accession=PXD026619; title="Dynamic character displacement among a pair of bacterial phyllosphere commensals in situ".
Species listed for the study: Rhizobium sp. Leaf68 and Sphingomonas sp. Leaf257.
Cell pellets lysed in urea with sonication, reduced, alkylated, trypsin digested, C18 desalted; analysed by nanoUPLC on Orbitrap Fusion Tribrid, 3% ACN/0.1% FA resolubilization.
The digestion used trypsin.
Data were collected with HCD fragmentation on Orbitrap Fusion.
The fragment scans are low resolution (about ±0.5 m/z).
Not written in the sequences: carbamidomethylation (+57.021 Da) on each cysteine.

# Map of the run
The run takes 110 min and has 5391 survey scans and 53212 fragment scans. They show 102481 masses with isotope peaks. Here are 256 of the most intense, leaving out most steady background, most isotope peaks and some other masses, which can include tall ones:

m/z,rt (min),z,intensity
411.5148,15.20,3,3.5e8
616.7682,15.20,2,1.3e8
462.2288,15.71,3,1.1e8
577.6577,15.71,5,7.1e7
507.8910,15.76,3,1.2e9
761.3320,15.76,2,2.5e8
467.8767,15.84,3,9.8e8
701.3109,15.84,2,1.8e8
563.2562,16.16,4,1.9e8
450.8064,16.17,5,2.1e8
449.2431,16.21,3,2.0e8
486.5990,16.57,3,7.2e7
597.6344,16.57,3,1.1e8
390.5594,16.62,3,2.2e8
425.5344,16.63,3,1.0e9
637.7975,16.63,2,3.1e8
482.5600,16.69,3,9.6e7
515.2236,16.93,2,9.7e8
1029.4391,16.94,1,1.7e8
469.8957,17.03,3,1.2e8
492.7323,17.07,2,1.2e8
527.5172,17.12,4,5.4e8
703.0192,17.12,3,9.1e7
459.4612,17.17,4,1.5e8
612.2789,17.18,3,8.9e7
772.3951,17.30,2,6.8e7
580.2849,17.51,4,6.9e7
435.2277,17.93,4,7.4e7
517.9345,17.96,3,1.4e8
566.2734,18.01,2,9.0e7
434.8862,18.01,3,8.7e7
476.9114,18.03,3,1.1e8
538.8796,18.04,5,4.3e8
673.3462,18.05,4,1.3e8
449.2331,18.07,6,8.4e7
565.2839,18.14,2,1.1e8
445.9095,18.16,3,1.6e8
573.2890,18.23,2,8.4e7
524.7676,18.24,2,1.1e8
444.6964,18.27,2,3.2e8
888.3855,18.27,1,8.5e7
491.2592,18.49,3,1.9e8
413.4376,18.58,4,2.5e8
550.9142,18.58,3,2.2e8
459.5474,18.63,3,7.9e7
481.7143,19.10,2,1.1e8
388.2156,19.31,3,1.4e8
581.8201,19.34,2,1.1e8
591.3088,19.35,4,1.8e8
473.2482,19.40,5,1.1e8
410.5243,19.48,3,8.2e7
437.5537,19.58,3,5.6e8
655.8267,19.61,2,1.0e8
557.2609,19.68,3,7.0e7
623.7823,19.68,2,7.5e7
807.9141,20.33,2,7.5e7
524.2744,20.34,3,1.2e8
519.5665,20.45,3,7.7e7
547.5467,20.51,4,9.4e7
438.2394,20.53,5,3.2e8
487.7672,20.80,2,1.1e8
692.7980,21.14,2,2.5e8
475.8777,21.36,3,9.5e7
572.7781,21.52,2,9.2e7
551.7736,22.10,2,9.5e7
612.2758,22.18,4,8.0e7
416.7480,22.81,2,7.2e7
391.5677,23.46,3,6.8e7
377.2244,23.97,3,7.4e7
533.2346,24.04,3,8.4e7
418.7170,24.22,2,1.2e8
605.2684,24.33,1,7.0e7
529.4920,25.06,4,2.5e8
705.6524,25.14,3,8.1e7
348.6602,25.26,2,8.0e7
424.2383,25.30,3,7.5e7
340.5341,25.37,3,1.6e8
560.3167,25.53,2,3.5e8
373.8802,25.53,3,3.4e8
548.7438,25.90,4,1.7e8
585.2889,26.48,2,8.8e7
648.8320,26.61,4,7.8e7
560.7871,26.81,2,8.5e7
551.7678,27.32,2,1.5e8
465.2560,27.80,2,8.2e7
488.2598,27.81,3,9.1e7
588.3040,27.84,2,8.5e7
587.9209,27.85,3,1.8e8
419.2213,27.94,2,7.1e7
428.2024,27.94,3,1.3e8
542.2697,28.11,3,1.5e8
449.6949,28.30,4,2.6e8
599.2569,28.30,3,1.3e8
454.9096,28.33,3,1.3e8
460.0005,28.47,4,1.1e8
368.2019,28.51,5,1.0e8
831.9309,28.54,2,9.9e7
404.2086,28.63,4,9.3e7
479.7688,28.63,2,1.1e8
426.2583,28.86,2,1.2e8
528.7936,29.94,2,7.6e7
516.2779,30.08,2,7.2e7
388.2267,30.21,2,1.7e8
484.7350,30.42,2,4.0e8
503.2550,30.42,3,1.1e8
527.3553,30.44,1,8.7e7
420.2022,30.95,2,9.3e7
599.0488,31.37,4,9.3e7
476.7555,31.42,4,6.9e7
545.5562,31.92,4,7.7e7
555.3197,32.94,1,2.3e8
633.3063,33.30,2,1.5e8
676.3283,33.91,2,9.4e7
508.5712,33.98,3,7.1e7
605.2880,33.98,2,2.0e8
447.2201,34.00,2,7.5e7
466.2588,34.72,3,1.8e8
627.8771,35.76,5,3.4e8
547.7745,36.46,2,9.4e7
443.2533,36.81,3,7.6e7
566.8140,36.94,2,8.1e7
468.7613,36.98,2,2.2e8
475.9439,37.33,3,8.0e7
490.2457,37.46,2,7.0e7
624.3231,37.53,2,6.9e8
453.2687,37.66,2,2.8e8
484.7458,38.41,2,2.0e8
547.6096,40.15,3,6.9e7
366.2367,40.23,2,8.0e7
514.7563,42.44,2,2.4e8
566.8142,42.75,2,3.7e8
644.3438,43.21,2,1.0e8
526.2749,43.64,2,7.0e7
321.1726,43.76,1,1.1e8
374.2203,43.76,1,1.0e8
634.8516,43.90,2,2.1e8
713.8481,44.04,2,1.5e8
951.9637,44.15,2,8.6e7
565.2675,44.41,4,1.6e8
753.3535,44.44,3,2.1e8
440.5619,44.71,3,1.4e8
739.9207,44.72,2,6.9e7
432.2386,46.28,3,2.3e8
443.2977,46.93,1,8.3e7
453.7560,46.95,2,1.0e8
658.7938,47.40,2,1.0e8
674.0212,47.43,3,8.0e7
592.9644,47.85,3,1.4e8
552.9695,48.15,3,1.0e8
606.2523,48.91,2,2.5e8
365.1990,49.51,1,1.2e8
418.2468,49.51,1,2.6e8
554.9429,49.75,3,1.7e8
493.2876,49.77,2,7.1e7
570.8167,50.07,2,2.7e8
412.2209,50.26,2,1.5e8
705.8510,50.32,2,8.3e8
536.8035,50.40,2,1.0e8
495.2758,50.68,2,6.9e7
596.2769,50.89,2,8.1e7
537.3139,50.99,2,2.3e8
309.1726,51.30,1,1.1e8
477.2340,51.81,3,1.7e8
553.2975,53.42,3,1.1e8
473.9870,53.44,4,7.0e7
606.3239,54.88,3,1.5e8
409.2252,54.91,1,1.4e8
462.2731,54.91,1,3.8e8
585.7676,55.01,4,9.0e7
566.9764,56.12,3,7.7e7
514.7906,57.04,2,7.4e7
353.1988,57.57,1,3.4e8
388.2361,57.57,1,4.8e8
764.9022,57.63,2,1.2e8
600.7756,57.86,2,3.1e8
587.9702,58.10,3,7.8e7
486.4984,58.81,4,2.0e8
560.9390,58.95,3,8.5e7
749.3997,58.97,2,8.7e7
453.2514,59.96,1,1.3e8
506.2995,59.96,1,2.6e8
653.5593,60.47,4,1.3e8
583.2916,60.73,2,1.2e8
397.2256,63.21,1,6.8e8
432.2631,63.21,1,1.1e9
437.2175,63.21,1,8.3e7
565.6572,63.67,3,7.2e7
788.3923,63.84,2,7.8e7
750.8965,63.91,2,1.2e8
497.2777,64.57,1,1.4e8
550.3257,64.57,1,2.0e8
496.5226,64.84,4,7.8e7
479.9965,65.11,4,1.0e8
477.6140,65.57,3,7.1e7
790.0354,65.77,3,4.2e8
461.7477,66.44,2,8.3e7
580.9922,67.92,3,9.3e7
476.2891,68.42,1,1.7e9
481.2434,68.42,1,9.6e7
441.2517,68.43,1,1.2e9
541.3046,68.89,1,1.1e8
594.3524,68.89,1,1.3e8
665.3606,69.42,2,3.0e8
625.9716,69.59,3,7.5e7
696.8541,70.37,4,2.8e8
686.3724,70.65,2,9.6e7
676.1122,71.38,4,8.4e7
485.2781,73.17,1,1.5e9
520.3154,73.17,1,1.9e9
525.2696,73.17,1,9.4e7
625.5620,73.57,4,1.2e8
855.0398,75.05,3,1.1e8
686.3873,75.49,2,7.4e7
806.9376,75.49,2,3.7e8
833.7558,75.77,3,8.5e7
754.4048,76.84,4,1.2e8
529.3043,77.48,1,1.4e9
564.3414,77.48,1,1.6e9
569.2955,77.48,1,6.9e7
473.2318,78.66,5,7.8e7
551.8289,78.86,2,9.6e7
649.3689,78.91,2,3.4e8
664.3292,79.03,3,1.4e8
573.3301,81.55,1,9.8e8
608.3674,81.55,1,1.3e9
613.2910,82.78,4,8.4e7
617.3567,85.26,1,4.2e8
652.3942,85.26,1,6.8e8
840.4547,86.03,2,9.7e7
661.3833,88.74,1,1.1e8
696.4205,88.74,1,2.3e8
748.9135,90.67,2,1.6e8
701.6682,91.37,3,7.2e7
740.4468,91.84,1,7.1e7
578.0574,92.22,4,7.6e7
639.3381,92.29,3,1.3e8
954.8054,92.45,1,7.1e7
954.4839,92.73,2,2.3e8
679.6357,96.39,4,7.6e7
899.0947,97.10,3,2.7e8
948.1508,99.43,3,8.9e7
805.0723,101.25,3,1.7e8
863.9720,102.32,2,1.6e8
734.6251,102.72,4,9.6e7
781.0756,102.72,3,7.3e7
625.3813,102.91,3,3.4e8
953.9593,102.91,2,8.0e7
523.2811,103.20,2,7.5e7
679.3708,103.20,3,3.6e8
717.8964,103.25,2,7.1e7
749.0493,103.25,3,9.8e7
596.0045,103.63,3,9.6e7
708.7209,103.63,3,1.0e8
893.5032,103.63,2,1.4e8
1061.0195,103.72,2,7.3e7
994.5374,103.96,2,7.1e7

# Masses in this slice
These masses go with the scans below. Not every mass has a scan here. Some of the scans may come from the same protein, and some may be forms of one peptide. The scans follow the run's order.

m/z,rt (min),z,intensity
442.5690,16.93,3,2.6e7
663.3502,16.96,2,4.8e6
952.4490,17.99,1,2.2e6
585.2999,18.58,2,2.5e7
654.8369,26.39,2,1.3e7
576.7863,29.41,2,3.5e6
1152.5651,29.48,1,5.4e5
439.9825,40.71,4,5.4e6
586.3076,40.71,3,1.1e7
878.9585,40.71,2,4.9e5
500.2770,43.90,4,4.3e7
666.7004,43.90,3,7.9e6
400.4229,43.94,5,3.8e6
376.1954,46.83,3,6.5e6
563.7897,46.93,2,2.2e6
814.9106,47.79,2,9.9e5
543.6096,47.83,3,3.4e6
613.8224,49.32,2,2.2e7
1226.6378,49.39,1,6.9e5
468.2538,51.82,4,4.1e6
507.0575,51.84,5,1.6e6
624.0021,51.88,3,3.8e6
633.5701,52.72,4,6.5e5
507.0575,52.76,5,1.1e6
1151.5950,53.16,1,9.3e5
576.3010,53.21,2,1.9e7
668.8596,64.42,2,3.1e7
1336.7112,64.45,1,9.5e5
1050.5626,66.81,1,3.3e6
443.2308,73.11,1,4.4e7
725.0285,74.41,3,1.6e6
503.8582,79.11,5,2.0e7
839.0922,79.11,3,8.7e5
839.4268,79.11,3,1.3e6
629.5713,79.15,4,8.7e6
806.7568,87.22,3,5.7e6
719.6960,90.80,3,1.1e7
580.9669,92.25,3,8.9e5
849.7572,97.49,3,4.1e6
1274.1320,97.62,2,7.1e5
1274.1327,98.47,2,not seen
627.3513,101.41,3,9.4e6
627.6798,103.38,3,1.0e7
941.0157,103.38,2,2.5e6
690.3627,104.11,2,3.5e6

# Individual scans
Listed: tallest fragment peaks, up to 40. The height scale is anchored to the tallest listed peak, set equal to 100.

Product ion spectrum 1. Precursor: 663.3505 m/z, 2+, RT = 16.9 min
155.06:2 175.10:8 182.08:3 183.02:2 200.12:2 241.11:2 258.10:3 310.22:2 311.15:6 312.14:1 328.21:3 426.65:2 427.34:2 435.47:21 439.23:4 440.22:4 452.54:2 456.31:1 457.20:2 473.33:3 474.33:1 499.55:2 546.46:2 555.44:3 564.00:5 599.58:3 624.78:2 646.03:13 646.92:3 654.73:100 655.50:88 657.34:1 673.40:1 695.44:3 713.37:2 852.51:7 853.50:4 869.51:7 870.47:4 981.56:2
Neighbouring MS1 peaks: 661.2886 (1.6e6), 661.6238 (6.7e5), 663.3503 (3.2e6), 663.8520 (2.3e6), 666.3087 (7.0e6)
Ranking:
1. QAQEPVAEAARR (confident)
Ions assigned:
175.10 y1
182.08 b2-H2O
200.12 b2
310.22 b3-H2O
311.15 b3-NH3
328.21 b3
435.47 y8^2
439.23 b4-H2O
457.20 b4
473.33 y4
564.00 y10^2
599.58 y11^2
654.73 precursor-H2O^2
852.51 y8-NH3
869.51 y8
870.47 y8 13C

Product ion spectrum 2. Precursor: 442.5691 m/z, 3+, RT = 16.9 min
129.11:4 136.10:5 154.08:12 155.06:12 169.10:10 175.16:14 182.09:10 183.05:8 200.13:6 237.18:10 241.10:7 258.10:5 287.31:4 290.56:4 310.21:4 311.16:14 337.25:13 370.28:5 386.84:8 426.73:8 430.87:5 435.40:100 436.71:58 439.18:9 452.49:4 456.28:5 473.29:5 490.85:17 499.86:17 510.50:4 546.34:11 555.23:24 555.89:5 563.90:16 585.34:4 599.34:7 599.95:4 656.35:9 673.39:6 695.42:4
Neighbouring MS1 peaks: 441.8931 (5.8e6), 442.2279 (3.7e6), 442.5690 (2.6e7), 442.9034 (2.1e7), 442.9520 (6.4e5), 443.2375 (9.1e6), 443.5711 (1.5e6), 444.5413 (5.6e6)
Same neutral mass as scan 1, in a different charge state and at about the same time. The peaks in common include that scan's b2, y1, y4, y8^2, y10^2 and y11^2.
Ranking:
1. QAQEPVAEAARR (confident)
Ions assigned:
175.16 y1
182.09 b2-H2O
200.13 b2
237.18 y4^2
310.21 b3-H2O
311.16 b3-NH3
337.25 y6^2
386.84 y7^2
435.40 y8^2
436.71 precursor-H2O^3
439.18 b4-H2O
456.28 y4-NH3
473.29 y4
490.85 y9-H2O^2
499.86 y9^2
563.90 y10^2
585.34 y5-NH3
599.34 y11^2
656.35 y6-NH3
673.39 y6

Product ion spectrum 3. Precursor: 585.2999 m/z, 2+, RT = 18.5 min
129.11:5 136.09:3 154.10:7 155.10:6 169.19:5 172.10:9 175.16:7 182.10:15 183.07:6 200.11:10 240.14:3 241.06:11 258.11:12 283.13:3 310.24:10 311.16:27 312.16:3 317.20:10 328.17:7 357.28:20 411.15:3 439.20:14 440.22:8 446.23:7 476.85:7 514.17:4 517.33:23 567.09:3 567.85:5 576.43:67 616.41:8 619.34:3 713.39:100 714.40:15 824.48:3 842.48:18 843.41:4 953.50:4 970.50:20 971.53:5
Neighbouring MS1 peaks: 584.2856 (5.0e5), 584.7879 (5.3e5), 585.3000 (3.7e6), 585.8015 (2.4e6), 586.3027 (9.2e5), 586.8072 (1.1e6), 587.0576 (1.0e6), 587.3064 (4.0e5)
Compared with scan 2, this peptide measures about 156.10 Da lighter. Recurring here: that scan's b2 and y1. Moved by the same mass, divided by the ion's charge: that scan's y4 to 317.20 (y3 here), y6 to 517.33 (y5 here), y8^2 to 357.28 (y7^2 here).
Ranking:
1. QAQEPVAEAAR (confident)
Ions assigned:
172.10 a2
175.16 y1
182.10 b2-H2O
200.11 b2
310.24 b3-H2O
311.16 b3-NH3
317.20 y3
328.17 b3
357.28 y7^2
439.20 b4-H2O
446.23 y4
476.85 y9-H2O^2
517.33 y5
576.43 precursor-H2O^2
616.41 y6
713.39 y7
714.40 y7 13C
824.48 y8-H2O
842.48 y8
843.41 y8 13C
953.50 y9-NH3
970.50 y9
971.53 y9 13C

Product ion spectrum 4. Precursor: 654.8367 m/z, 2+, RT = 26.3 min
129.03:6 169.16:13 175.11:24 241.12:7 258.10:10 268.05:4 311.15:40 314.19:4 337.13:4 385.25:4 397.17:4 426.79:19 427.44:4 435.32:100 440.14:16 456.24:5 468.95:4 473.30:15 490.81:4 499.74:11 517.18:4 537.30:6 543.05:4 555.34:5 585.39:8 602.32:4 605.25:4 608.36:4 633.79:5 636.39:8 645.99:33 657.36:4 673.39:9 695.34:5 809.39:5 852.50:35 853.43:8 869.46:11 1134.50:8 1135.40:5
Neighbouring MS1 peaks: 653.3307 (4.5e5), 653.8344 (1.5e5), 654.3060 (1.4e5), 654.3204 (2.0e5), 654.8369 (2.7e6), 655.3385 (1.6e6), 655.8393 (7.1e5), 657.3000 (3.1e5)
Against scan 2, the neutral mass is about 17.03 Da lighter. Recurring here: that scan's y1, y4, y6, y6^2, y8^2 and y9^2.
Ranking:
1. (-17.03)-QAQEPVAEAARR (confident)
Ions assigned:
175.11 y1
311.15 b3
314.19 y2-NH3
337.13 y6^2
385.25 y3-NH3
435.32 y8^2
440.14 b4
456.24 y4-NH3
473.30 y4
490.81 y9-H2O^2
499.74 y9^2
537.30 b5
585.39 y5-NH3
602.32 y5
608.36 a6
636.39 b6
645.99 precursor-H2O^2
673.39 y6
852.50 y8-NH3
853.43 y8-NH3 13C
869.46 y8
1134.50 b11
1135.40 b11 13C

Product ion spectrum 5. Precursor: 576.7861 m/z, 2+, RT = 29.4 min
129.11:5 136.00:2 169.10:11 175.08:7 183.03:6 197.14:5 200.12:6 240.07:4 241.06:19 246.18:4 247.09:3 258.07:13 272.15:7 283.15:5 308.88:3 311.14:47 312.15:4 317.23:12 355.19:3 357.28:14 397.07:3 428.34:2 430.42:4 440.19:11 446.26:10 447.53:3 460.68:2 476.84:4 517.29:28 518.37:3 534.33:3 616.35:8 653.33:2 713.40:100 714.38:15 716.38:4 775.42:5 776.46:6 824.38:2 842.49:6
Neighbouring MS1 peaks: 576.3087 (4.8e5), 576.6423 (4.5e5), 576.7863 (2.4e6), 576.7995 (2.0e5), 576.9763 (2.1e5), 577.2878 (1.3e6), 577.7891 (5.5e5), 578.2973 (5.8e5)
Against scan 3, this peptide measures about 17.03 Da lighter. Recurring here: that scan's y1, y3, y4, y5, y6, y7, y7^2 and y8. Shifted by that mass: scan 3's b2 to 183.03, b3 to 311.14.
Ranking:
1. (-17.03)-QAQEPVAEAAR (confident)
Ions assigned:
175.08 y1
183.03 b2
246.18 y2
283.15 a3
308.88 y6^2
311.14 b3
317.23 y3
357.28 y7^2
440.19 b4
446.26 y4
517.29 y5
518.37 y5 13C
616.35 y6
713.40 y7
714.38 y7 13C
824.38 y8-H2O
842.49 y8

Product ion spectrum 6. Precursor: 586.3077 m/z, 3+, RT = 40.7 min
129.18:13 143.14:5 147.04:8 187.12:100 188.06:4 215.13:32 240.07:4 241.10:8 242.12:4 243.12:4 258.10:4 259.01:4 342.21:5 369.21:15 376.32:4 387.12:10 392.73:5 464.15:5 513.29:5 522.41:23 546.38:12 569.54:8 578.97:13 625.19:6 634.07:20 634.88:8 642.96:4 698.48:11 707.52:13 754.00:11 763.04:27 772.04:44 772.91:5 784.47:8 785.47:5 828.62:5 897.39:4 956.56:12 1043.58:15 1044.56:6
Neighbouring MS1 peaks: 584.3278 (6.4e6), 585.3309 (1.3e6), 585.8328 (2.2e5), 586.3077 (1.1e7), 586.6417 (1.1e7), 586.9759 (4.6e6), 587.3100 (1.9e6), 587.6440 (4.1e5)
Ranking:
1. TLEEQLSGDTHGLTKK (confident)
Ions assigned:
129.18 y1-H2O or y2-H2O^2
147.04 y1
187.12 a2
215.13 b2
258.10 y2-NH3
342.21 y6^2
376.32 y3
392.73 y7^2
513.29 y10-H2O^2
522.41 y10^2
546.38 y5
578.97 y11^2
634.07 y12-H2O^2
642.96 y12^2
698.48 y13-H2O^2
707.52 y13^2
763.04 y14-H2O^2
772.04 y14^2
784.47 y7
785.47 y7 13C
828.62 y15^2
956.56 y9
1043.58 y10
1044.56 y10 13C

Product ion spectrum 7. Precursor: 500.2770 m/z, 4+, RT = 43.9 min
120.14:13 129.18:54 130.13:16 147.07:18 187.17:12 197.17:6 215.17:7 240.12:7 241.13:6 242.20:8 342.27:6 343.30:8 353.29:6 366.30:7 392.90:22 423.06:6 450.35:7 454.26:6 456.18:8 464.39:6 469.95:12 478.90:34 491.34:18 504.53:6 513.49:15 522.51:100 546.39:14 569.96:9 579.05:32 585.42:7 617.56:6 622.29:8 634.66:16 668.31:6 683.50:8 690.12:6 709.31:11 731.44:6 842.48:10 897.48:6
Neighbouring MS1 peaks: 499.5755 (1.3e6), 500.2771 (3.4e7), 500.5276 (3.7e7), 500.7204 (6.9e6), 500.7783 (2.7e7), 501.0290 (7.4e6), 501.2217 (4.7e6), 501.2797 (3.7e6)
Compared with scan 6, this peptide measures about 241.18 Da heavier. The peaks in common include scan 6's y1, y5, y6^2, y7^2, y10^2 and y11^2.
Ranking:
1. LKTLEEQLSGDTHGLTKK (confident)
Ions assigned:
129.18 y1-H2O
147.07 y1
242.20 b2
342.27 y6^2
343.30 b3
392.90 y7^2
450.35 y8^2
469.95 y9-H2O^2
478.90 y9^2
513.49 y10-H2O^2 or b9-NH3^2
522.51 y10^2
546.39 y5
579.05 y11^2
585.42 b5
683.50 y6
842.48 b7

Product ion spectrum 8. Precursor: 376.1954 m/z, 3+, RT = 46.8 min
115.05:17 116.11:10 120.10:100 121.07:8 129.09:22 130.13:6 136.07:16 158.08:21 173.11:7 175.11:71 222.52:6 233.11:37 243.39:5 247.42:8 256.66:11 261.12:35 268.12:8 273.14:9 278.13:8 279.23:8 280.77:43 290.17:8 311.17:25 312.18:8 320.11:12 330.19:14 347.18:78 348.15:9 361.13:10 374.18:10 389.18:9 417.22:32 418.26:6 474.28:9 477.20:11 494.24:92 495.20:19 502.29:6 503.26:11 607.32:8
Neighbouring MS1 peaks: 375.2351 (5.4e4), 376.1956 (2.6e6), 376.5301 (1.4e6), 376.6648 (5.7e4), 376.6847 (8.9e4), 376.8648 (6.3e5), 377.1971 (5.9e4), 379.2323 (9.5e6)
Ranking:
1. MKPYIFGDR (confident)
Ions assigned:
120.10 immonium F
136.07 immonium Y
158.08 y1-NH3
175.11 y1
261.12 b4^2
273.14 y2-NH3
290.17 y2
330.19 y3-NH3
347.18 y3
477.20 b8^2 or y4-NH3
494.24 y4
495.20 y4 13C
502.29 b4-H2O
607.32 y5

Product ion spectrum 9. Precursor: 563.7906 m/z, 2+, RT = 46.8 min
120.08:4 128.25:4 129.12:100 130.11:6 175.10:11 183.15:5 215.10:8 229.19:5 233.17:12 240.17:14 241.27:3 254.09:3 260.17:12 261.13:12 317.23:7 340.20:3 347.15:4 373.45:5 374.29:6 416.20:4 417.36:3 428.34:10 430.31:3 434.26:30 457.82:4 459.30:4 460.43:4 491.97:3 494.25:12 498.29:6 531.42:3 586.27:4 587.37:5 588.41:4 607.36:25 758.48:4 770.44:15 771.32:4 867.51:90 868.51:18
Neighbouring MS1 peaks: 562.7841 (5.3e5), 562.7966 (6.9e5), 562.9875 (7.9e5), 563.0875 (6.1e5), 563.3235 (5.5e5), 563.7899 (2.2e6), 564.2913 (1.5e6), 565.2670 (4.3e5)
Same neutral mass as scan 8, in a different charge state and at about the same time. Shared peaks include that scan's y1, y3, y4 and y5.
Ranking:
1. MKPYIFGDR (confident)
Ions assigned:
120.08 immonium F
175.10 y1
260.17 b2
340.20 b3-NH3
347.15 y3
434.26 y7^2
494.25 y4
498.29 y8^2
607.36 y5
770.44 y6
771.32 y6 13C
867.51 y7
868.51 y7 13C

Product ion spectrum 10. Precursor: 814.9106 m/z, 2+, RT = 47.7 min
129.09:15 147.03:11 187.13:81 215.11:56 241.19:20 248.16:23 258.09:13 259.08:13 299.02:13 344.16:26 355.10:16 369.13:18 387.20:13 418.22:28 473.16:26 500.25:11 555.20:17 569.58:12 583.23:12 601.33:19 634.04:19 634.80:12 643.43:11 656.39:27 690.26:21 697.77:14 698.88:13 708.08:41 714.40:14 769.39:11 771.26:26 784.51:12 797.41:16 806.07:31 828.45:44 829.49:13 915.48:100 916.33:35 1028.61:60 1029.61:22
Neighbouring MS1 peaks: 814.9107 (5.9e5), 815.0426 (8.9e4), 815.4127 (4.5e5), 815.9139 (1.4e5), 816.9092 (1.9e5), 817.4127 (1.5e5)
Compared with scan 6, this peptide measures about 128.09 Da lighter. Shared peaks include that scan's b2 and y1. Shifted by that mass: scan 6's y3 to 248.16 (y2 here), y5 to 418.22 (y4 here), y7 to 656.39 (y6 here), y9 to 828.45 (y8 here), y10 to 915.48 (y9 here).
Ranking:
1. TLEEQLSGDTHGLTK (confident)
Ions assigned:
129.09 y1-H2O
147.03 y1
187.13 a2
215.11 b2
248.16 y2
344.16 b3
418.22 y4
473.16 b4
555.20 y5
583.23 b5-H2O
601.33 b5
643.43 y12^2
656.39 y6
708.08 y13^2
714.40 b6
771.26 y7
806.07 precursor-H2O^2
828.45 y8
829.49 y8 13C
915.48 y9
916.33 y9 13C
1028.61 y10
1029.61 y10 13C

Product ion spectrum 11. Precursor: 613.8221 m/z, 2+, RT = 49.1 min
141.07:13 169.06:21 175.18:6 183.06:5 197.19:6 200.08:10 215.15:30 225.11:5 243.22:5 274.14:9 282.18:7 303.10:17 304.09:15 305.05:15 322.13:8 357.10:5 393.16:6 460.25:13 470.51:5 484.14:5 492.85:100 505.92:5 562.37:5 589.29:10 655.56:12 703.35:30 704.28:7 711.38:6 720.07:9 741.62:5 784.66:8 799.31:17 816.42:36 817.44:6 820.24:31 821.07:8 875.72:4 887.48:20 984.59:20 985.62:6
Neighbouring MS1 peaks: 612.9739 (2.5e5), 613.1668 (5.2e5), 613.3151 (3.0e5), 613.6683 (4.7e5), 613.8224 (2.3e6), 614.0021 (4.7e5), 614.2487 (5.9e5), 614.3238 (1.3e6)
Ranking:
1. ELPALNEGEVR (confident)
Ions assigned:
175.18 y1
215.15 a2
225.11 b2-H2O
243.22 b2
274.14 y2
322.13 b3-H2O
393.16 b4-H2O
460.25 y4
492.85 y9^2
589.29 y5
703.35 y6
704.28 y6 13C
799.31 y7-NH3
816.42 y7
817.44 y7 13C
887.48 y8
984.59 y9
985.62 y9 13C

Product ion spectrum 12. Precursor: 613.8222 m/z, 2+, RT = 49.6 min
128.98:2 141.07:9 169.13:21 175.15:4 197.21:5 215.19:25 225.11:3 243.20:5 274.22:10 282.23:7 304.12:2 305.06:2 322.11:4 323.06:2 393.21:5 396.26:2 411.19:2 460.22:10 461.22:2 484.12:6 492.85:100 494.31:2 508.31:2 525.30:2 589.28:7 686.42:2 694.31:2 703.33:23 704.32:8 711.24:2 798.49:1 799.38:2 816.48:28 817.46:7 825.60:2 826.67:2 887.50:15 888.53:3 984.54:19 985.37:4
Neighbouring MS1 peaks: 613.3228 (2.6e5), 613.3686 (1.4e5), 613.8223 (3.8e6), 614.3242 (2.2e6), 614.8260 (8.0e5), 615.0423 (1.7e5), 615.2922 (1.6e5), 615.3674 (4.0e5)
The same precursor as scan 11 and at about the same time. Recurring here: that scan's y2, y4, y5, y6, y7, y8, y9 and y9^2.
Ranking:
1. ELPALNEGEVR (confident)
Ions assigned:
175.15 y1
215.19 a2
225.11 b2-H2O
243.20 b2
274.22 y2
322.11 b3-H2O
393.21 b4-H2O
460.22 y4
461.22 y4 13C
492.85 y9^2
589.28 y5
703.33 y6
704.32 y6 13C
799.38 y7-NH3
816.48 y7
817.46 y7 13C
887.50 y8
888.53 y8 13C
984.54 y9
985.37 y9 13C

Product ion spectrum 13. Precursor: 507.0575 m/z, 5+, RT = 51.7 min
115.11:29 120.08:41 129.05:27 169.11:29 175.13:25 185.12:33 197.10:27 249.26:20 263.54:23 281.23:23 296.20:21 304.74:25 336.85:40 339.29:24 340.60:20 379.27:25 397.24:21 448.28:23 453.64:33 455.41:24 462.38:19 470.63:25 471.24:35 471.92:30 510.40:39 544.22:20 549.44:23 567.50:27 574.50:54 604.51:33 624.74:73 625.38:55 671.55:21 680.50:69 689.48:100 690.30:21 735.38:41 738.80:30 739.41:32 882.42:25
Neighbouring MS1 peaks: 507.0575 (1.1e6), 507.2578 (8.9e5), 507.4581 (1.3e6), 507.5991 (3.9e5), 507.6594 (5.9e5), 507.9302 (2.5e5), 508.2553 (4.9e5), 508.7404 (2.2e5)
Ranking:
1. AAPVVTM(+15.99)QQLVETGAHFGHQTHR (fairly confident)
Ions assigned:
115.11 a2
120.08 immonium F
175.13 y1
339.29 b4
510.40 y8^2
574.50 y10^2
624.74 y11^2
689.48 y12^2
735.38 y6
738.80 y13^2
882.42 y7

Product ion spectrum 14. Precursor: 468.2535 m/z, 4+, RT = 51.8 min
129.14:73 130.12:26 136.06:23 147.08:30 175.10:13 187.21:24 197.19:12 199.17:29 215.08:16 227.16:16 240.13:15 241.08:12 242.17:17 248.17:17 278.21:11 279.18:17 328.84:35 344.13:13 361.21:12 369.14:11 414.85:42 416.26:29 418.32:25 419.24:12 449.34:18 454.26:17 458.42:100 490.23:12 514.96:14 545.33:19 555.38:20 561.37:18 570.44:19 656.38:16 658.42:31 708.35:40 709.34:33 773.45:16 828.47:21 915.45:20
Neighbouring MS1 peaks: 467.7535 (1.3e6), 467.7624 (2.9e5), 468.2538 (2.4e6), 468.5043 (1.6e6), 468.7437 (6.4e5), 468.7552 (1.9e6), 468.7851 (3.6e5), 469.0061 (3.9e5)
Against scan 7, the neutral mass is about 128.09 Da lighter. Recurring here: that scan's b2 and y1. Shifted by that mass, divided by the ion's charge: that scan's y5 to 418.32 (y4 here), y6 to 555.38 (y5 here), y6^2 to 278.21 (y5^2 here), y7^2 to 328.84 (y6^2 here), y9^2 to 414.85 (y8^2 here).
Ranking:
1. LKTLEEQLSGDTHGLTK (confident)
Ions assigned:
129.14 y1-H2O
147.08 y1
242.17 b2
248.17 y2
278.21 y5^2
328.84 y6^2
361.21 y3
414.85 y8^2
418.32 y4
449.34 y9-H2O^2
458.42 y9^2
514.96 y10^2
555.38 y5
656.38 y6
658.42 b12^2
828.47 y8
915.45 y9

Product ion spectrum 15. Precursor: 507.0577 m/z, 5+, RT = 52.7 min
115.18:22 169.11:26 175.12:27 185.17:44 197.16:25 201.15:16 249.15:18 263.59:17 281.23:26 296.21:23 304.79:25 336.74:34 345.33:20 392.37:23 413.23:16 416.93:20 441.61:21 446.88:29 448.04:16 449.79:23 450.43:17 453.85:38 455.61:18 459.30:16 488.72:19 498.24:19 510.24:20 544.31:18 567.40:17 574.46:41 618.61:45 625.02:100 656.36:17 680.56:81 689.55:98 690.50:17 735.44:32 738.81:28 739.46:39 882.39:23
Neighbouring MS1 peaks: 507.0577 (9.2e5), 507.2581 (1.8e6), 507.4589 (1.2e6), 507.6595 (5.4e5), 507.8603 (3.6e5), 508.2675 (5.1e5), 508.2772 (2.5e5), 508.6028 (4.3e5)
The same precursor as scan 13. Shared peaks include scan 13's y1, y6, y7, y8^2, y10^2, y11^2, y12^2 and y13^2.
Ranking:
1. AAPVVTM(+15.99)QQLVETGAHFGHQTHR (fairly confident)
Ions assigned:
115.18 a2
175.12 y1
413.23 y3
416.93 y11^3
510.24 y8^2
574.46 y10^2
625.02 y11^2
689.55 y12^2
735.44 y6
738.81 y13^2
882.39 y7

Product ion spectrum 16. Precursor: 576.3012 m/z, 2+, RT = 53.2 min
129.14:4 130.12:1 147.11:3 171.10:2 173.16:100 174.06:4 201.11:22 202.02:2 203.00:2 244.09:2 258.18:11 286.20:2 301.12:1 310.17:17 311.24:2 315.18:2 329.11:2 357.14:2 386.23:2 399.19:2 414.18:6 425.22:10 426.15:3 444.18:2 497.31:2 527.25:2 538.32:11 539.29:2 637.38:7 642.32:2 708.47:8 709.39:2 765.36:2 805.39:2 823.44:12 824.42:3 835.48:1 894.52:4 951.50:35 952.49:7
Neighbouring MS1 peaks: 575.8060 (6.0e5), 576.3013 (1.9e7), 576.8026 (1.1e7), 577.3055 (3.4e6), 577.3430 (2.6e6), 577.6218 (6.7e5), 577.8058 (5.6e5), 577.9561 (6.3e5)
Ranking:
1. SLGADAVIDYK (confident)
Ions assigned:
129.14 y1-H2O
147.11 y1
173.16 a2
201.11 b2
258.18 b3
310.17 y2
329.11 b4
425.22 y3
444.18 b5
497.31 b6-H2O
538.32 y4
539.29 y4 13C
637.38 y5
708.47 y6
805.39 y7-H2O
823.44 y7
894.52 y8
951.50 y9
952.49 y9 13C

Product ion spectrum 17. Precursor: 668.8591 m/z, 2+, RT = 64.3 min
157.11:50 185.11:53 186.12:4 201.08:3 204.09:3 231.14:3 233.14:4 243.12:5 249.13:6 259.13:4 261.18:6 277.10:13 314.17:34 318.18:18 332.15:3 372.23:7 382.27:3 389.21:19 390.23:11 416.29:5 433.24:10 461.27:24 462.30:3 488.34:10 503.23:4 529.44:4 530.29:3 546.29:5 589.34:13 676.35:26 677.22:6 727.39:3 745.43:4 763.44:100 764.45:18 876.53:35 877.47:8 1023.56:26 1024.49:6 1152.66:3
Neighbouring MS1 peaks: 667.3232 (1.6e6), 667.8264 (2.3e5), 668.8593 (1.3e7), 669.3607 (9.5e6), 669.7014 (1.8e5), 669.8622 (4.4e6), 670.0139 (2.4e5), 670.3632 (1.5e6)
Ranking:
1. ALEFISSTVAGGGK (confident)
Ions assigned:
157.11 a2
185.11 b2
204.09 y2
243.12 y3-H2O
261.18 y3
314.17 b3
318.18 y4
372.23 y5-NH3
382.27 y9^2
389.21 y5
433.24 a4
461.27 b4
462.30 b4 13C
488.34 y6
546.29 a5
589.34 y7
676.35 y8
677.22 y8 13C
745.43 y9-H2O
763.44 y9
764.45 y9 13C
876.53 y10
877.47 y10 13C
1023.56 y11
1024.49 y11 13C
1152.66 y12

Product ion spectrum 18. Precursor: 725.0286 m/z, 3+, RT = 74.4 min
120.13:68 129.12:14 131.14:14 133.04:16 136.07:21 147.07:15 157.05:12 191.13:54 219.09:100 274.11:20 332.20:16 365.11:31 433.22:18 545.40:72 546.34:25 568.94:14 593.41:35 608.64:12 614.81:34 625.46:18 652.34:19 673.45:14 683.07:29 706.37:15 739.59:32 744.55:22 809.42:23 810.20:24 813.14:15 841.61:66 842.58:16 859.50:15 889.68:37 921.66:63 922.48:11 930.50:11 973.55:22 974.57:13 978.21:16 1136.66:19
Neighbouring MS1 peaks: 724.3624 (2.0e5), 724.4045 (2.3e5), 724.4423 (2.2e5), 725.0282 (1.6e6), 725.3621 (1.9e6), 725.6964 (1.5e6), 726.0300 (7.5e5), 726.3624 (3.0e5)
Ranking: not identified

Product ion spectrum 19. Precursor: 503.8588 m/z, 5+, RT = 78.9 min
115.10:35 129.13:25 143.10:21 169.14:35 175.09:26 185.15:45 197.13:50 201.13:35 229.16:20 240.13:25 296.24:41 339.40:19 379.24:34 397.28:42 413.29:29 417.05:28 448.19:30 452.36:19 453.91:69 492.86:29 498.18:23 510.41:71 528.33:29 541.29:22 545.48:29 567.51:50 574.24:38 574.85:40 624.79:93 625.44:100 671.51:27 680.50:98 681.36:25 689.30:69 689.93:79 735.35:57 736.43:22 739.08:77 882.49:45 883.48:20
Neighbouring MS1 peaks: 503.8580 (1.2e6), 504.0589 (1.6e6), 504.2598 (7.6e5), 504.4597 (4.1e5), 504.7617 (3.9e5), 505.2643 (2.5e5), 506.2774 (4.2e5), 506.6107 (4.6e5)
Against scan 13, this peptide measures about 15.99 Da lighter. Recurring here: that scan's b4, y1, y6, y7, y8^2, y11^2, y12^2 and y13^2.
Ranking:
1. AAPVVTMQQLVETGAHFGHQTHR (confident)
Ions assigned:
115.10 a2
143.10 b2
175.09 y1
240.13 b3
339.40 b4
413.29 y3
417.05 y11^3
510.41 y8^2
541.29 y4
624.79 y11^2
689.30 y12^2
735.35 y6
736.43 y6 13C
739.08 y13^2
882.49 y7
883.48 y7 13C

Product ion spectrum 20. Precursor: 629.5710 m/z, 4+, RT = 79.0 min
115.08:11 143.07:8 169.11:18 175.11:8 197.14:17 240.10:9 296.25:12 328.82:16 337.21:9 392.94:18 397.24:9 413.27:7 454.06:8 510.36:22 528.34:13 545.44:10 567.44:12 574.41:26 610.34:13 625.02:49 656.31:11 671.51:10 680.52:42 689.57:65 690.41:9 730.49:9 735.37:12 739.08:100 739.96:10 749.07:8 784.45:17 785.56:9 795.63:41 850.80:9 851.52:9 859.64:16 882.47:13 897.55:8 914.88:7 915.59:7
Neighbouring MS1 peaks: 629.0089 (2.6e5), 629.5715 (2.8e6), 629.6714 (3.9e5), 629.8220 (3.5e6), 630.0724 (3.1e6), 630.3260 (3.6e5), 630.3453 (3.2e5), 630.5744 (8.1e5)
Same neutral mass as scan 19, at another charge and at about the same time. The peaks in common include scan 19's y1, y3, y6, y7, y8^2, y11^2, y12^2 and y13^2.
Ranking:
1. AAPVVTMQQLVETGAHFGHQTHR (confident)
Ions assigned:
115.08 a2
143.07 b2
175.11 y1
240.10 b3
413.27 y3
510.36 y8^2
574.41 y10^2
625.02 y11^2
680.52 y12-H2O^2
689.57 y12^2
735.37 y6
739.08 y13^2
749.07 b15^2
795.63 y14^2
859.64 y15^2
882.47 y7

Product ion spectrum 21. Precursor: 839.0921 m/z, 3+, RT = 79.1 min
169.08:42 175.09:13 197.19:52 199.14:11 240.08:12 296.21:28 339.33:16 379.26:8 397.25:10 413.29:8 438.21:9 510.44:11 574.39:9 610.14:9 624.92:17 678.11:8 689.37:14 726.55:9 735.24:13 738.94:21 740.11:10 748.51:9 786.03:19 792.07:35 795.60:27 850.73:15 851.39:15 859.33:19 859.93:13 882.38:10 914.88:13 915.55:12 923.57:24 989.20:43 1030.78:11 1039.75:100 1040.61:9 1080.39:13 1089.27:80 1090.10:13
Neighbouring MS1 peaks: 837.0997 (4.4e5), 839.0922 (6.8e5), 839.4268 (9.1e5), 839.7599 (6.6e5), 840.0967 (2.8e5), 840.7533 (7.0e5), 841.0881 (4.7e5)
Same neutral mass as scan 20, in a different charge state and at about the same time. The peaks in common include that scan's y7, y8^2, y10^2, y11^2, y12^2, y13^2, y14^2 and y15^2.
Ranking:
1. AAPVVTMQQLVETGAHFGHQTHR (confident)
Ions assigned:
175.09 y1
240.08 b3
339.33 b4
413.29 y3
438.21 b5
510.44 y8^2
574.39 y10^2
624.92 y11^2
678.11 y5
689.37 y12^2
726.55 y19^3
735.24 y6
738.94 y13^2
792.07 y21^3
795.60 y14^2
859.33 y15^2
882.38 y7
923.57 y16^2
989.20 y17^2
1039.75 y18^2
1089.27 y19^2

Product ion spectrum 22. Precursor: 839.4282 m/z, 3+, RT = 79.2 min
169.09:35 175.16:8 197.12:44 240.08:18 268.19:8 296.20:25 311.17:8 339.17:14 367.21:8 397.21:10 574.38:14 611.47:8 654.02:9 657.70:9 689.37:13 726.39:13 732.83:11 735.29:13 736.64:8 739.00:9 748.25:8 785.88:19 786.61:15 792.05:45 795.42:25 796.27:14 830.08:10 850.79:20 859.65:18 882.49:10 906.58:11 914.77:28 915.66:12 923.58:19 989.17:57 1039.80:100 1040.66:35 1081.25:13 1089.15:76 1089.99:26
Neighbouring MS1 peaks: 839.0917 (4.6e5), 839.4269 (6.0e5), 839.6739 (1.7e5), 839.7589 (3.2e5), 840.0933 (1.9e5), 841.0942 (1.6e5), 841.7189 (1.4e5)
Ranking:
1. AAPVVTMQQLVETGAHFGHQTHR isolated at M+1 (confident)
Ions assigned:
175.16 y1
240.08 b3
311.17 a4
339.17 b4
574.38 y10^2
689.37 y12^2
726.39 y19^3
735.29 y6
739.00 y13^2
792.05 y21^3
795.42 y14^2
859.65 y15^2
882.49 y7
923.58 y16^2
989.17 y17^2
1039.80 y18^2
1089.15 y19^2

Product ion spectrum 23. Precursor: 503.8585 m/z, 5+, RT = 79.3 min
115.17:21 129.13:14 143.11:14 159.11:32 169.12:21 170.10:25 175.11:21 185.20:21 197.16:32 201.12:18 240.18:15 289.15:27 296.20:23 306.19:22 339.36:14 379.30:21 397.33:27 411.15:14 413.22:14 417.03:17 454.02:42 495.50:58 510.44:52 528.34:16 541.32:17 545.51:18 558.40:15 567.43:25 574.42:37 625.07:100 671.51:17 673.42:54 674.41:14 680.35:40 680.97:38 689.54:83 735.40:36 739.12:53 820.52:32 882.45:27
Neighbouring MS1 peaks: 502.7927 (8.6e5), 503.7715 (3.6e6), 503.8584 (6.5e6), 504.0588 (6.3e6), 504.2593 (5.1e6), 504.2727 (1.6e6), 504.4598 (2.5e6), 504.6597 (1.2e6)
Same neutral mass as scan 20, at another charge and at about the same time. The peaks in common include that scan's y3, y6, y7, y8^2, y10^2, y11^2, y12^2 and y13^2.
Ranking:
1. AAPVVTMQQLVETGAHFGHQTHR (confident)
Ions assigned:
115.17 a2
143.11 b2
175.11 y1
240.18 b3
339.36 b4
413.22 y3
417.03 y11^3
510.44 y8^2
541.32 y4
574.42 y10^2
625.07 y11^2
689.54 y12^2
735.40 y6
739.12 y13^2
882.45 y7

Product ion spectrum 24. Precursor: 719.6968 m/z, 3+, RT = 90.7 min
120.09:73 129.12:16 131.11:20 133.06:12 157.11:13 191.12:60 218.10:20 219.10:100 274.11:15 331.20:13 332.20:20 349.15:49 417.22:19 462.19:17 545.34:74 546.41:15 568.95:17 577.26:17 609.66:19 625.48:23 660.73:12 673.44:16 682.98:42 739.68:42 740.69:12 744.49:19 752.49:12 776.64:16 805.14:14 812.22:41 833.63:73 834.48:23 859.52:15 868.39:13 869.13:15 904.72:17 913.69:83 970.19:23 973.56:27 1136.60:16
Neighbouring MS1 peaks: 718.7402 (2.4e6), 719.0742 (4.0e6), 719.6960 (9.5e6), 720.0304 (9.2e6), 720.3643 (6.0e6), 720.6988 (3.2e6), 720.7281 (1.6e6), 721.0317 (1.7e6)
Ranking: unknown

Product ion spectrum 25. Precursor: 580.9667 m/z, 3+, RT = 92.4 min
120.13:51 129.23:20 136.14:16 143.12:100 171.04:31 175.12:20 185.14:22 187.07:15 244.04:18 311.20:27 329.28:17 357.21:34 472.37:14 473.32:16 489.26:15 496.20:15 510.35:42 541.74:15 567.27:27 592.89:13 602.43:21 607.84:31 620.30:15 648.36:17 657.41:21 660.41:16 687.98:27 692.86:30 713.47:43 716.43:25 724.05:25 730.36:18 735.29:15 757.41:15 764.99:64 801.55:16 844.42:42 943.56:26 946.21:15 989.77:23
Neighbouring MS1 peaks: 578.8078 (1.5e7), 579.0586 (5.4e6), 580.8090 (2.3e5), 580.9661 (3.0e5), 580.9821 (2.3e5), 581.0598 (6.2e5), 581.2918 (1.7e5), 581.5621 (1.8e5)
Ranking:
1. ADGIAVGTLVSHMAGWR (confident)
Ions assigned:
175.12 y1
187.07 b2
244.04 b3
357.21 b4
472.37 y8^2
489.26 y4
607.84 y11^2
620.30 y5
648.36 y12-H2O^2
657.41 y12^2
692.86 y13^2
757.41 y6
844.42 y7
943.56 y8

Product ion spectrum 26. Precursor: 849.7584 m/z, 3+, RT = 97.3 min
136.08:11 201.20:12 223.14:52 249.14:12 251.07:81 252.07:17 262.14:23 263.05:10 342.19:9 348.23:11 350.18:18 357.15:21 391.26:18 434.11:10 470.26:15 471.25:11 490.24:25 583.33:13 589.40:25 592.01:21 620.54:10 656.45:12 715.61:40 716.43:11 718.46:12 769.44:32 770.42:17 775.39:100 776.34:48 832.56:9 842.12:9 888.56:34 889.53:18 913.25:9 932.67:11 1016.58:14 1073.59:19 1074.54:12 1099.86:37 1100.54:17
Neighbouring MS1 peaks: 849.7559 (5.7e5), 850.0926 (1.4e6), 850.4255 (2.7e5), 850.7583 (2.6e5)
Ranking:
1. SYVPPFQLGEPMQGGAIGEVVESR (confident)
Ions assigned:
136.08 immonium Y
223.14 a2
251.07 b2
262.14 y2
350.18 b3
391.26 y3
490.24 y4
589.40 y5
715.61 y14^2
718.46 y6
775.39 y7
776.34 y7 13C
888.56 y8
889.53 y8 13C
1016.58 y10
1073.59 y11
1074.54 y11 13C
1099.86 y21^2
1100.54 b10-H2O

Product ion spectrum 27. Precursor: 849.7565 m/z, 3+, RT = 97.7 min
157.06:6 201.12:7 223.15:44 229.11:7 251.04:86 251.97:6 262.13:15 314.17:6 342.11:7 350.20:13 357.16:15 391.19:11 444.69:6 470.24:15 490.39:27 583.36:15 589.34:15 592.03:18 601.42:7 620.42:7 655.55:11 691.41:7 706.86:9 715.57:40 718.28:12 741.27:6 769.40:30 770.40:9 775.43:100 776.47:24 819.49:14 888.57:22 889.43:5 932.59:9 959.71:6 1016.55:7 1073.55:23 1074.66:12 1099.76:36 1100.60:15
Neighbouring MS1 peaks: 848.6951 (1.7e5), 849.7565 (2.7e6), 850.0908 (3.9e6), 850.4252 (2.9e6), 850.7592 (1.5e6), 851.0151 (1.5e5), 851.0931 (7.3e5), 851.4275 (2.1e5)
The same precursor as scan 26 and at about the same time. The peaks in common include that scan's y5, y6, y7, y8, y10, y11, y14^2 and y21^2.
Ranking:
1. SYVPPFQLGEPMQGGAIGEVVESR (confident)
Ions assigned:
157.06 y1-H2O
223.15 a2
251.04 b2
262.13 y2
350.20 b3
391.19 y3
444.69 y8^2
490.39 y4
589.34 y5
601.42 y12^2
691.41 b6
715.57 y14^2
718.28 y6
775.43 y7
776.47 y7 13C
819.49 b7
888.57 y8
889.43 y8 13C
932.59 b8
959.71 y9
1016.55 y10
1073.55 y11
1074.66 y11 13C
1099.76 y21^2

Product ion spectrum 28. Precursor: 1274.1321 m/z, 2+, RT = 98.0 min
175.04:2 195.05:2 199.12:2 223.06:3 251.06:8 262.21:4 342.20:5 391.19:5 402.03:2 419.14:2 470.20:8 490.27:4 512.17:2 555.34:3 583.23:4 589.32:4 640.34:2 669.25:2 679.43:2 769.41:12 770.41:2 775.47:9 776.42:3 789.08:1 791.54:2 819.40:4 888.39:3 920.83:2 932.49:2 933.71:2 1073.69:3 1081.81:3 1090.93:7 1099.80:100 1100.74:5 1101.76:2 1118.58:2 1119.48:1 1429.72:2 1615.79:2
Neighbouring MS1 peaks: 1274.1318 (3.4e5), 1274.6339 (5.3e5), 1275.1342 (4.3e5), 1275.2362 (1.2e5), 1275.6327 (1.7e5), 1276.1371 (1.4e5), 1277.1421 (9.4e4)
Same neutral mass as scan 27, at another charge and at about the same time. Recurring here: that scan's y2, y3, y4, y5, y7, y8, y11 and y21^2.
Ranking:
1. SYVPPFQLGEPMQGGAIGEVVESR (confident)
Ions assigned:
175.04 y1
223.06 a2
251.06 b2
262.21 y2
391.19 y3
419.14 a4
490.27 y4
589.32 y5
775.47 y7
776.42 y7 13C
819.40 b7
888.39 y8
932.49 b8
1073.69 y11
1099.80 y21^2
1118.58 b10
1119.48 b10 13C
1429.72 y14
1615.79 y16

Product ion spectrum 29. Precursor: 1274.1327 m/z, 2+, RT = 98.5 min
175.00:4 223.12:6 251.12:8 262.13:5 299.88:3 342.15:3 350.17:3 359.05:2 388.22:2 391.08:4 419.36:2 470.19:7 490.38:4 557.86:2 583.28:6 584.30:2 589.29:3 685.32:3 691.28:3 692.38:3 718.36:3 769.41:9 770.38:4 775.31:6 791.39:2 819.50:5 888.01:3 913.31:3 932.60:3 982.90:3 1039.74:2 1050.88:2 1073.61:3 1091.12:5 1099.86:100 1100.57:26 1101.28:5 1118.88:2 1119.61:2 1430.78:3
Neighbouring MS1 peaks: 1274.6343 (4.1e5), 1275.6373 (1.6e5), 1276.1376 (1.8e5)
Same precursor as scan 28. The peaks in common include scan 28's y1, y2, y3, y4, y5, y7, y11 and y21^2.
Ranking:
1. SYVPPFQLGEPMQGGAIGEVVESR (confident)
Ions assigned:
175.00 y1
223.12 a2
251.12 b2
262.13 y2
350.17 b3
391.08 y3
419.36 a4
490.38 y4
589.29 y5
691.28 b6
718.36 y6
775.31 y7
791.39 a7
819.50 b7
932.60 b8
1073.61 y11
1099.86 y21^2
1100.57 b10-H2O

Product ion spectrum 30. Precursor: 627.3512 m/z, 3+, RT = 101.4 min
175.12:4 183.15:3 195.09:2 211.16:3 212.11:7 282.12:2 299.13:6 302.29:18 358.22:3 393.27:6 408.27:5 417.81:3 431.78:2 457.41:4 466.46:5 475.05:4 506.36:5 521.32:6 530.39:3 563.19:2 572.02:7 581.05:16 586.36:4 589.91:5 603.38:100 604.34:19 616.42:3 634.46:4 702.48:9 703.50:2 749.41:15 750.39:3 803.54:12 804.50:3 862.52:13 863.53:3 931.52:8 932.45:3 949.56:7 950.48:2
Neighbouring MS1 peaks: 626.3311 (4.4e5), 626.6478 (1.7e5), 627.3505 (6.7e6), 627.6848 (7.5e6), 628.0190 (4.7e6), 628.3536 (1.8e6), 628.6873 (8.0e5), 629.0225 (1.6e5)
Ranking:
1. NGVHILDLSQTVPLFAR (tentative)
2. NGVHIIDLSQTVPLFAR (tentative)
Ions assigned (first sequence):
175.12 y1
302.29 y5^2
393.27 y3
408.27 b4
431.78 b8^2
506.36 y4
521.32 b5
581.05 b11-H2O^2
586.36 y5-NH3
589.91 b11^2
603.38 y5
604.34 y5 13C
616.42 b6-H2O
634.46 b6
702.48 y6
703.50 y6 13C
749.41 b7
750.39 b7 13C
803.54 y7
804.50 y7 13C
862.52 b8
863.53 b8 13C
949.56 b9
950.48 b9 13C

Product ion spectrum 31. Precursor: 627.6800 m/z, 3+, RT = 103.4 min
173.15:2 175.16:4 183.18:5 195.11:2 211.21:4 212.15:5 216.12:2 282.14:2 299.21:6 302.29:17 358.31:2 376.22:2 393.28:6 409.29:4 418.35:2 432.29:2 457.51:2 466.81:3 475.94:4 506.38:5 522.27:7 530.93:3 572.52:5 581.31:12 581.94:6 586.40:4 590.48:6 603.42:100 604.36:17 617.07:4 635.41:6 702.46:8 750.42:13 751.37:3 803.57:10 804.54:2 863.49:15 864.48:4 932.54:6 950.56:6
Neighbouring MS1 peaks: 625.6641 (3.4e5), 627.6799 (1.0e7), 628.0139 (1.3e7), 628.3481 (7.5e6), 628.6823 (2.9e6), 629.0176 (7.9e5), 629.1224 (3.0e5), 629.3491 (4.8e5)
Ranking:
1. N(+0.98)GVHILDLSQTVPLFAR (confident)
Ions assigned:
173.15 b2
175.16 y1
302.29 y5^2
393.28 y3
409.29 b4
432.29 b8^2
475.94 b9^2
506.38 y4
522.27 b5
581.31 b11-H2O^2
586.40 y5-NH3
590.48 b11^2
603.42 y5
604.36 y5 13C
635.41 b6
702.46 y6
750.42 b7
751.37 b7 13C
803.57 y7
804.54 y7 13C
863.49 b8
864.48 b8 13C
932.54 b9-H2O
950.56 b9

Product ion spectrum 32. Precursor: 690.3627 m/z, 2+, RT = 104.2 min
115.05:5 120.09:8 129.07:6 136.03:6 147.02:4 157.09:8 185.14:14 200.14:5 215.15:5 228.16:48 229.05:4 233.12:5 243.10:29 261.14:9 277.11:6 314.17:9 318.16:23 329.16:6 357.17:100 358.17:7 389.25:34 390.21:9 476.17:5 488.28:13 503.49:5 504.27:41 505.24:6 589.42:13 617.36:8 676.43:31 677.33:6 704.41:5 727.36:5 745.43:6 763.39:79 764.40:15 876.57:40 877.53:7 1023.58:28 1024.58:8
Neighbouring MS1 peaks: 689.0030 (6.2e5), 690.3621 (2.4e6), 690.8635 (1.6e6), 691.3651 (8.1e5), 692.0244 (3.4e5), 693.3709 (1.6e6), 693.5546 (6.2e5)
Relative to scan 17, this peptide measures about 43.01 Da heavier. The peaks in common include that scan's y4, y5, y6, y7, y8, y9, y10 and y11. Shifted by that mass: that scan's b2 to 228.16, b3 to 357.17, b4 to 504.27.
Ranking:
1. (+43.01)-ALEFISSTVAGGGK (fairly confident)
Ions assigned:
115.05 b1
120.09 immonium F
129.07 y1-H2O
147.02 y1
200.14 a2
228.16 b2
243.10 y3-H2O
261.14 y3
318.16 y4
329.16 a3
357.17 b3
358.17 b3 13C
389.25 y5
390.21 y5 13C
476.17 a4
488.28 y6
503.49 y11-H2O^2
504.27 b4
505.24 b4 13C
589.42 y7
617.36 b5
676.43 y8
677.33 y8 13C
704.41 b6
745.43 y9-H2O
763.39 y9
764.40 y9 13C
876.57 y10
877.53 y10 13C
1023.58 y11
1024.58 y11 13C

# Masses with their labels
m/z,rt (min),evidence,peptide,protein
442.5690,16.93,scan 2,QAQEPVAEAARR,rpsB
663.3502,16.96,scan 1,QAQEPVAEAARR,rpsB
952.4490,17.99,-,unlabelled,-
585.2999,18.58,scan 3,QAQEPVAEAAR,rpsB
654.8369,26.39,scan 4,(-17.03)-QAQEPVAEAARR,rpsB
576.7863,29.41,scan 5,(-17.03)-QAQEPVAEAAR,rpsB
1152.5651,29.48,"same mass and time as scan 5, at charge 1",(-17.03)-QAQEPVAEAAR,rpsB
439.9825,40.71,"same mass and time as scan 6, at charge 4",TLEEQLSGDTHGLTKK,rpsB
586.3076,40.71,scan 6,TLEEQLSGDTHGLTKK,rpsB
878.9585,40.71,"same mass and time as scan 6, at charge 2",TLEEQLSGDTHGLTKK,rpsB
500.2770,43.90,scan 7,LKTLEEQLSGDTHGLTKK,rpsB
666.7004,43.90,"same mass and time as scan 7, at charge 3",LKTLEEQLSGDTHGLTKK,rpsB
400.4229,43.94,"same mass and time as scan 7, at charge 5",LKTLEEQLSGDTHGLTKK,rpsB
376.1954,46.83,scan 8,MKPYIFGDR,rpsB
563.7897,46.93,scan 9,MKPYIFGDR,rpsB
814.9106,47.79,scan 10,TLEEQLSGDTHGLTK,rpsB
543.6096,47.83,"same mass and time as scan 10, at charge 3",TLEEQLSGDTHGLTK,rpsB
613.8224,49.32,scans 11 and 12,ELPALNEGEVR,NADP-dependent oxidoreductase (A0ABU5LPQ0)
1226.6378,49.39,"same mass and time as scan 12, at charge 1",ELPALNEGEVR,NADP-dependent oxidoreductase (A0ABU5LPQ0)
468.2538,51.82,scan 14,LKTLEEQLSGDTHGLTK,rpsB
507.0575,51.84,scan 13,AAPVVTM(+15.99)QQLVETGAHFGHQTHR,rpsB
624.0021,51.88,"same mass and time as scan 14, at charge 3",LKTLEEQLSGDTHGLTK,rpsB
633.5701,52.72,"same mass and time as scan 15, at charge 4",AAPVVTM(+15.99)QQLVETGAHFGHQTHR,rpsB
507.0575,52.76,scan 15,AAPVVTM(+15.99)QQLVETGAHFGHQTHR,rpsB
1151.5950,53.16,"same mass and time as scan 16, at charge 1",SLGADAVIDYK,NADP-dependent oxidoreductase (A0ABU5LPQ0)
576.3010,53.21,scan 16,SLGADAVIDYK,NADP-dependent oxidoreductase (A0ABU5LPQ0)
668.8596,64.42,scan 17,ALEFISSTVAGGGK,rpsB
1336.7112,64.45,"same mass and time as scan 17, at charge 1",ALEFISSTVAGGGK,rpsB
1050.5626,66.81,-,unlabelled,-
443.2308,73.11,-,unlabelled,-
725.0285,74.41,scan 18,unlabelled,-
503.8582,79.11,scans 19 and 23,AAPVVTMQQLVETGAHFGHQTHR,rpsB
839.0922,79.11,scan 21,AAPVVTMQQLVETGAHFGHQTHR,rpsB
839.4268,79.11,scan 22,AAPVVTMQQLVETGAHFGHQTHR isolated at M+1,rpsB
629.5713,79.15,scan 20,AAPVVTMQQLVETGAHFGHQTHR,rpsB
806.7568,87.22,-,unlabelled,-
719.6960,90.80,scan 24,unlabelled,-
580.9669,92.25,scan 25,ADGIAVGTLVSHMAGWR,a variant or close relative of NADP-dependent oxidoreductase (A0ABU5LPQ0)
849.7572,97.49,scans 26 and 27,SYVPPFQLGEPMQGGAIGEVVESR,NADP-dependent oxidoreductase (A0ABU5LPQ0)
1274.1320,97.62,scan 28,SYVPPFQLGEPMQGGAIGEVVESR,NADP-dependent oxidoreductase (A0ABU5LPQ0)
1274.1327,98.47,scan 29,SYVPPFQLGEPMQGGAIGEVVESR,NADP-dependent oxidoreductase (A0ABU5LPQ0)
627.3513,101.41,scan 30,NGVHILDLSQTVPLFAR (I or L uncertain),rpsB
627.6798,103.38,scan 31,N(+0.98)GVHILDLSQTVPLFAR,rpsB
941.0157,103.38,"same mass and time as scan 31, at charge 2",N(+0.98)GVHILDLSQTVPLFAR,rpsB
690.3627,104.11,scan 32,(+43.01)-ALEFISSTVAGGGK,rpsB

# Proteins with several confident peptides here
- Scans 1, 2, 3, 4, 5, 6, 7, 8, 9, 10, 13, 14, 15, 17, 19, 20, 21, 22, 23, 30, 31 and 32: 10 peptides of Small ribosomal subunit protein uS2 (rpsB, A0A147J5C0, Sphingomonas sanguinis). These scans cover residues 2-24, 29-68, 77-88 and 116-133 of its 269 residues.
- Scans 11, 12, 16, 25, 26, 27, 28 and 29: 4 peptides of NADP-dependent oxidoreductase (N4G62_07685, A0ABU5LPQ0, Sphingomonas sanguinis) or of its close relatives.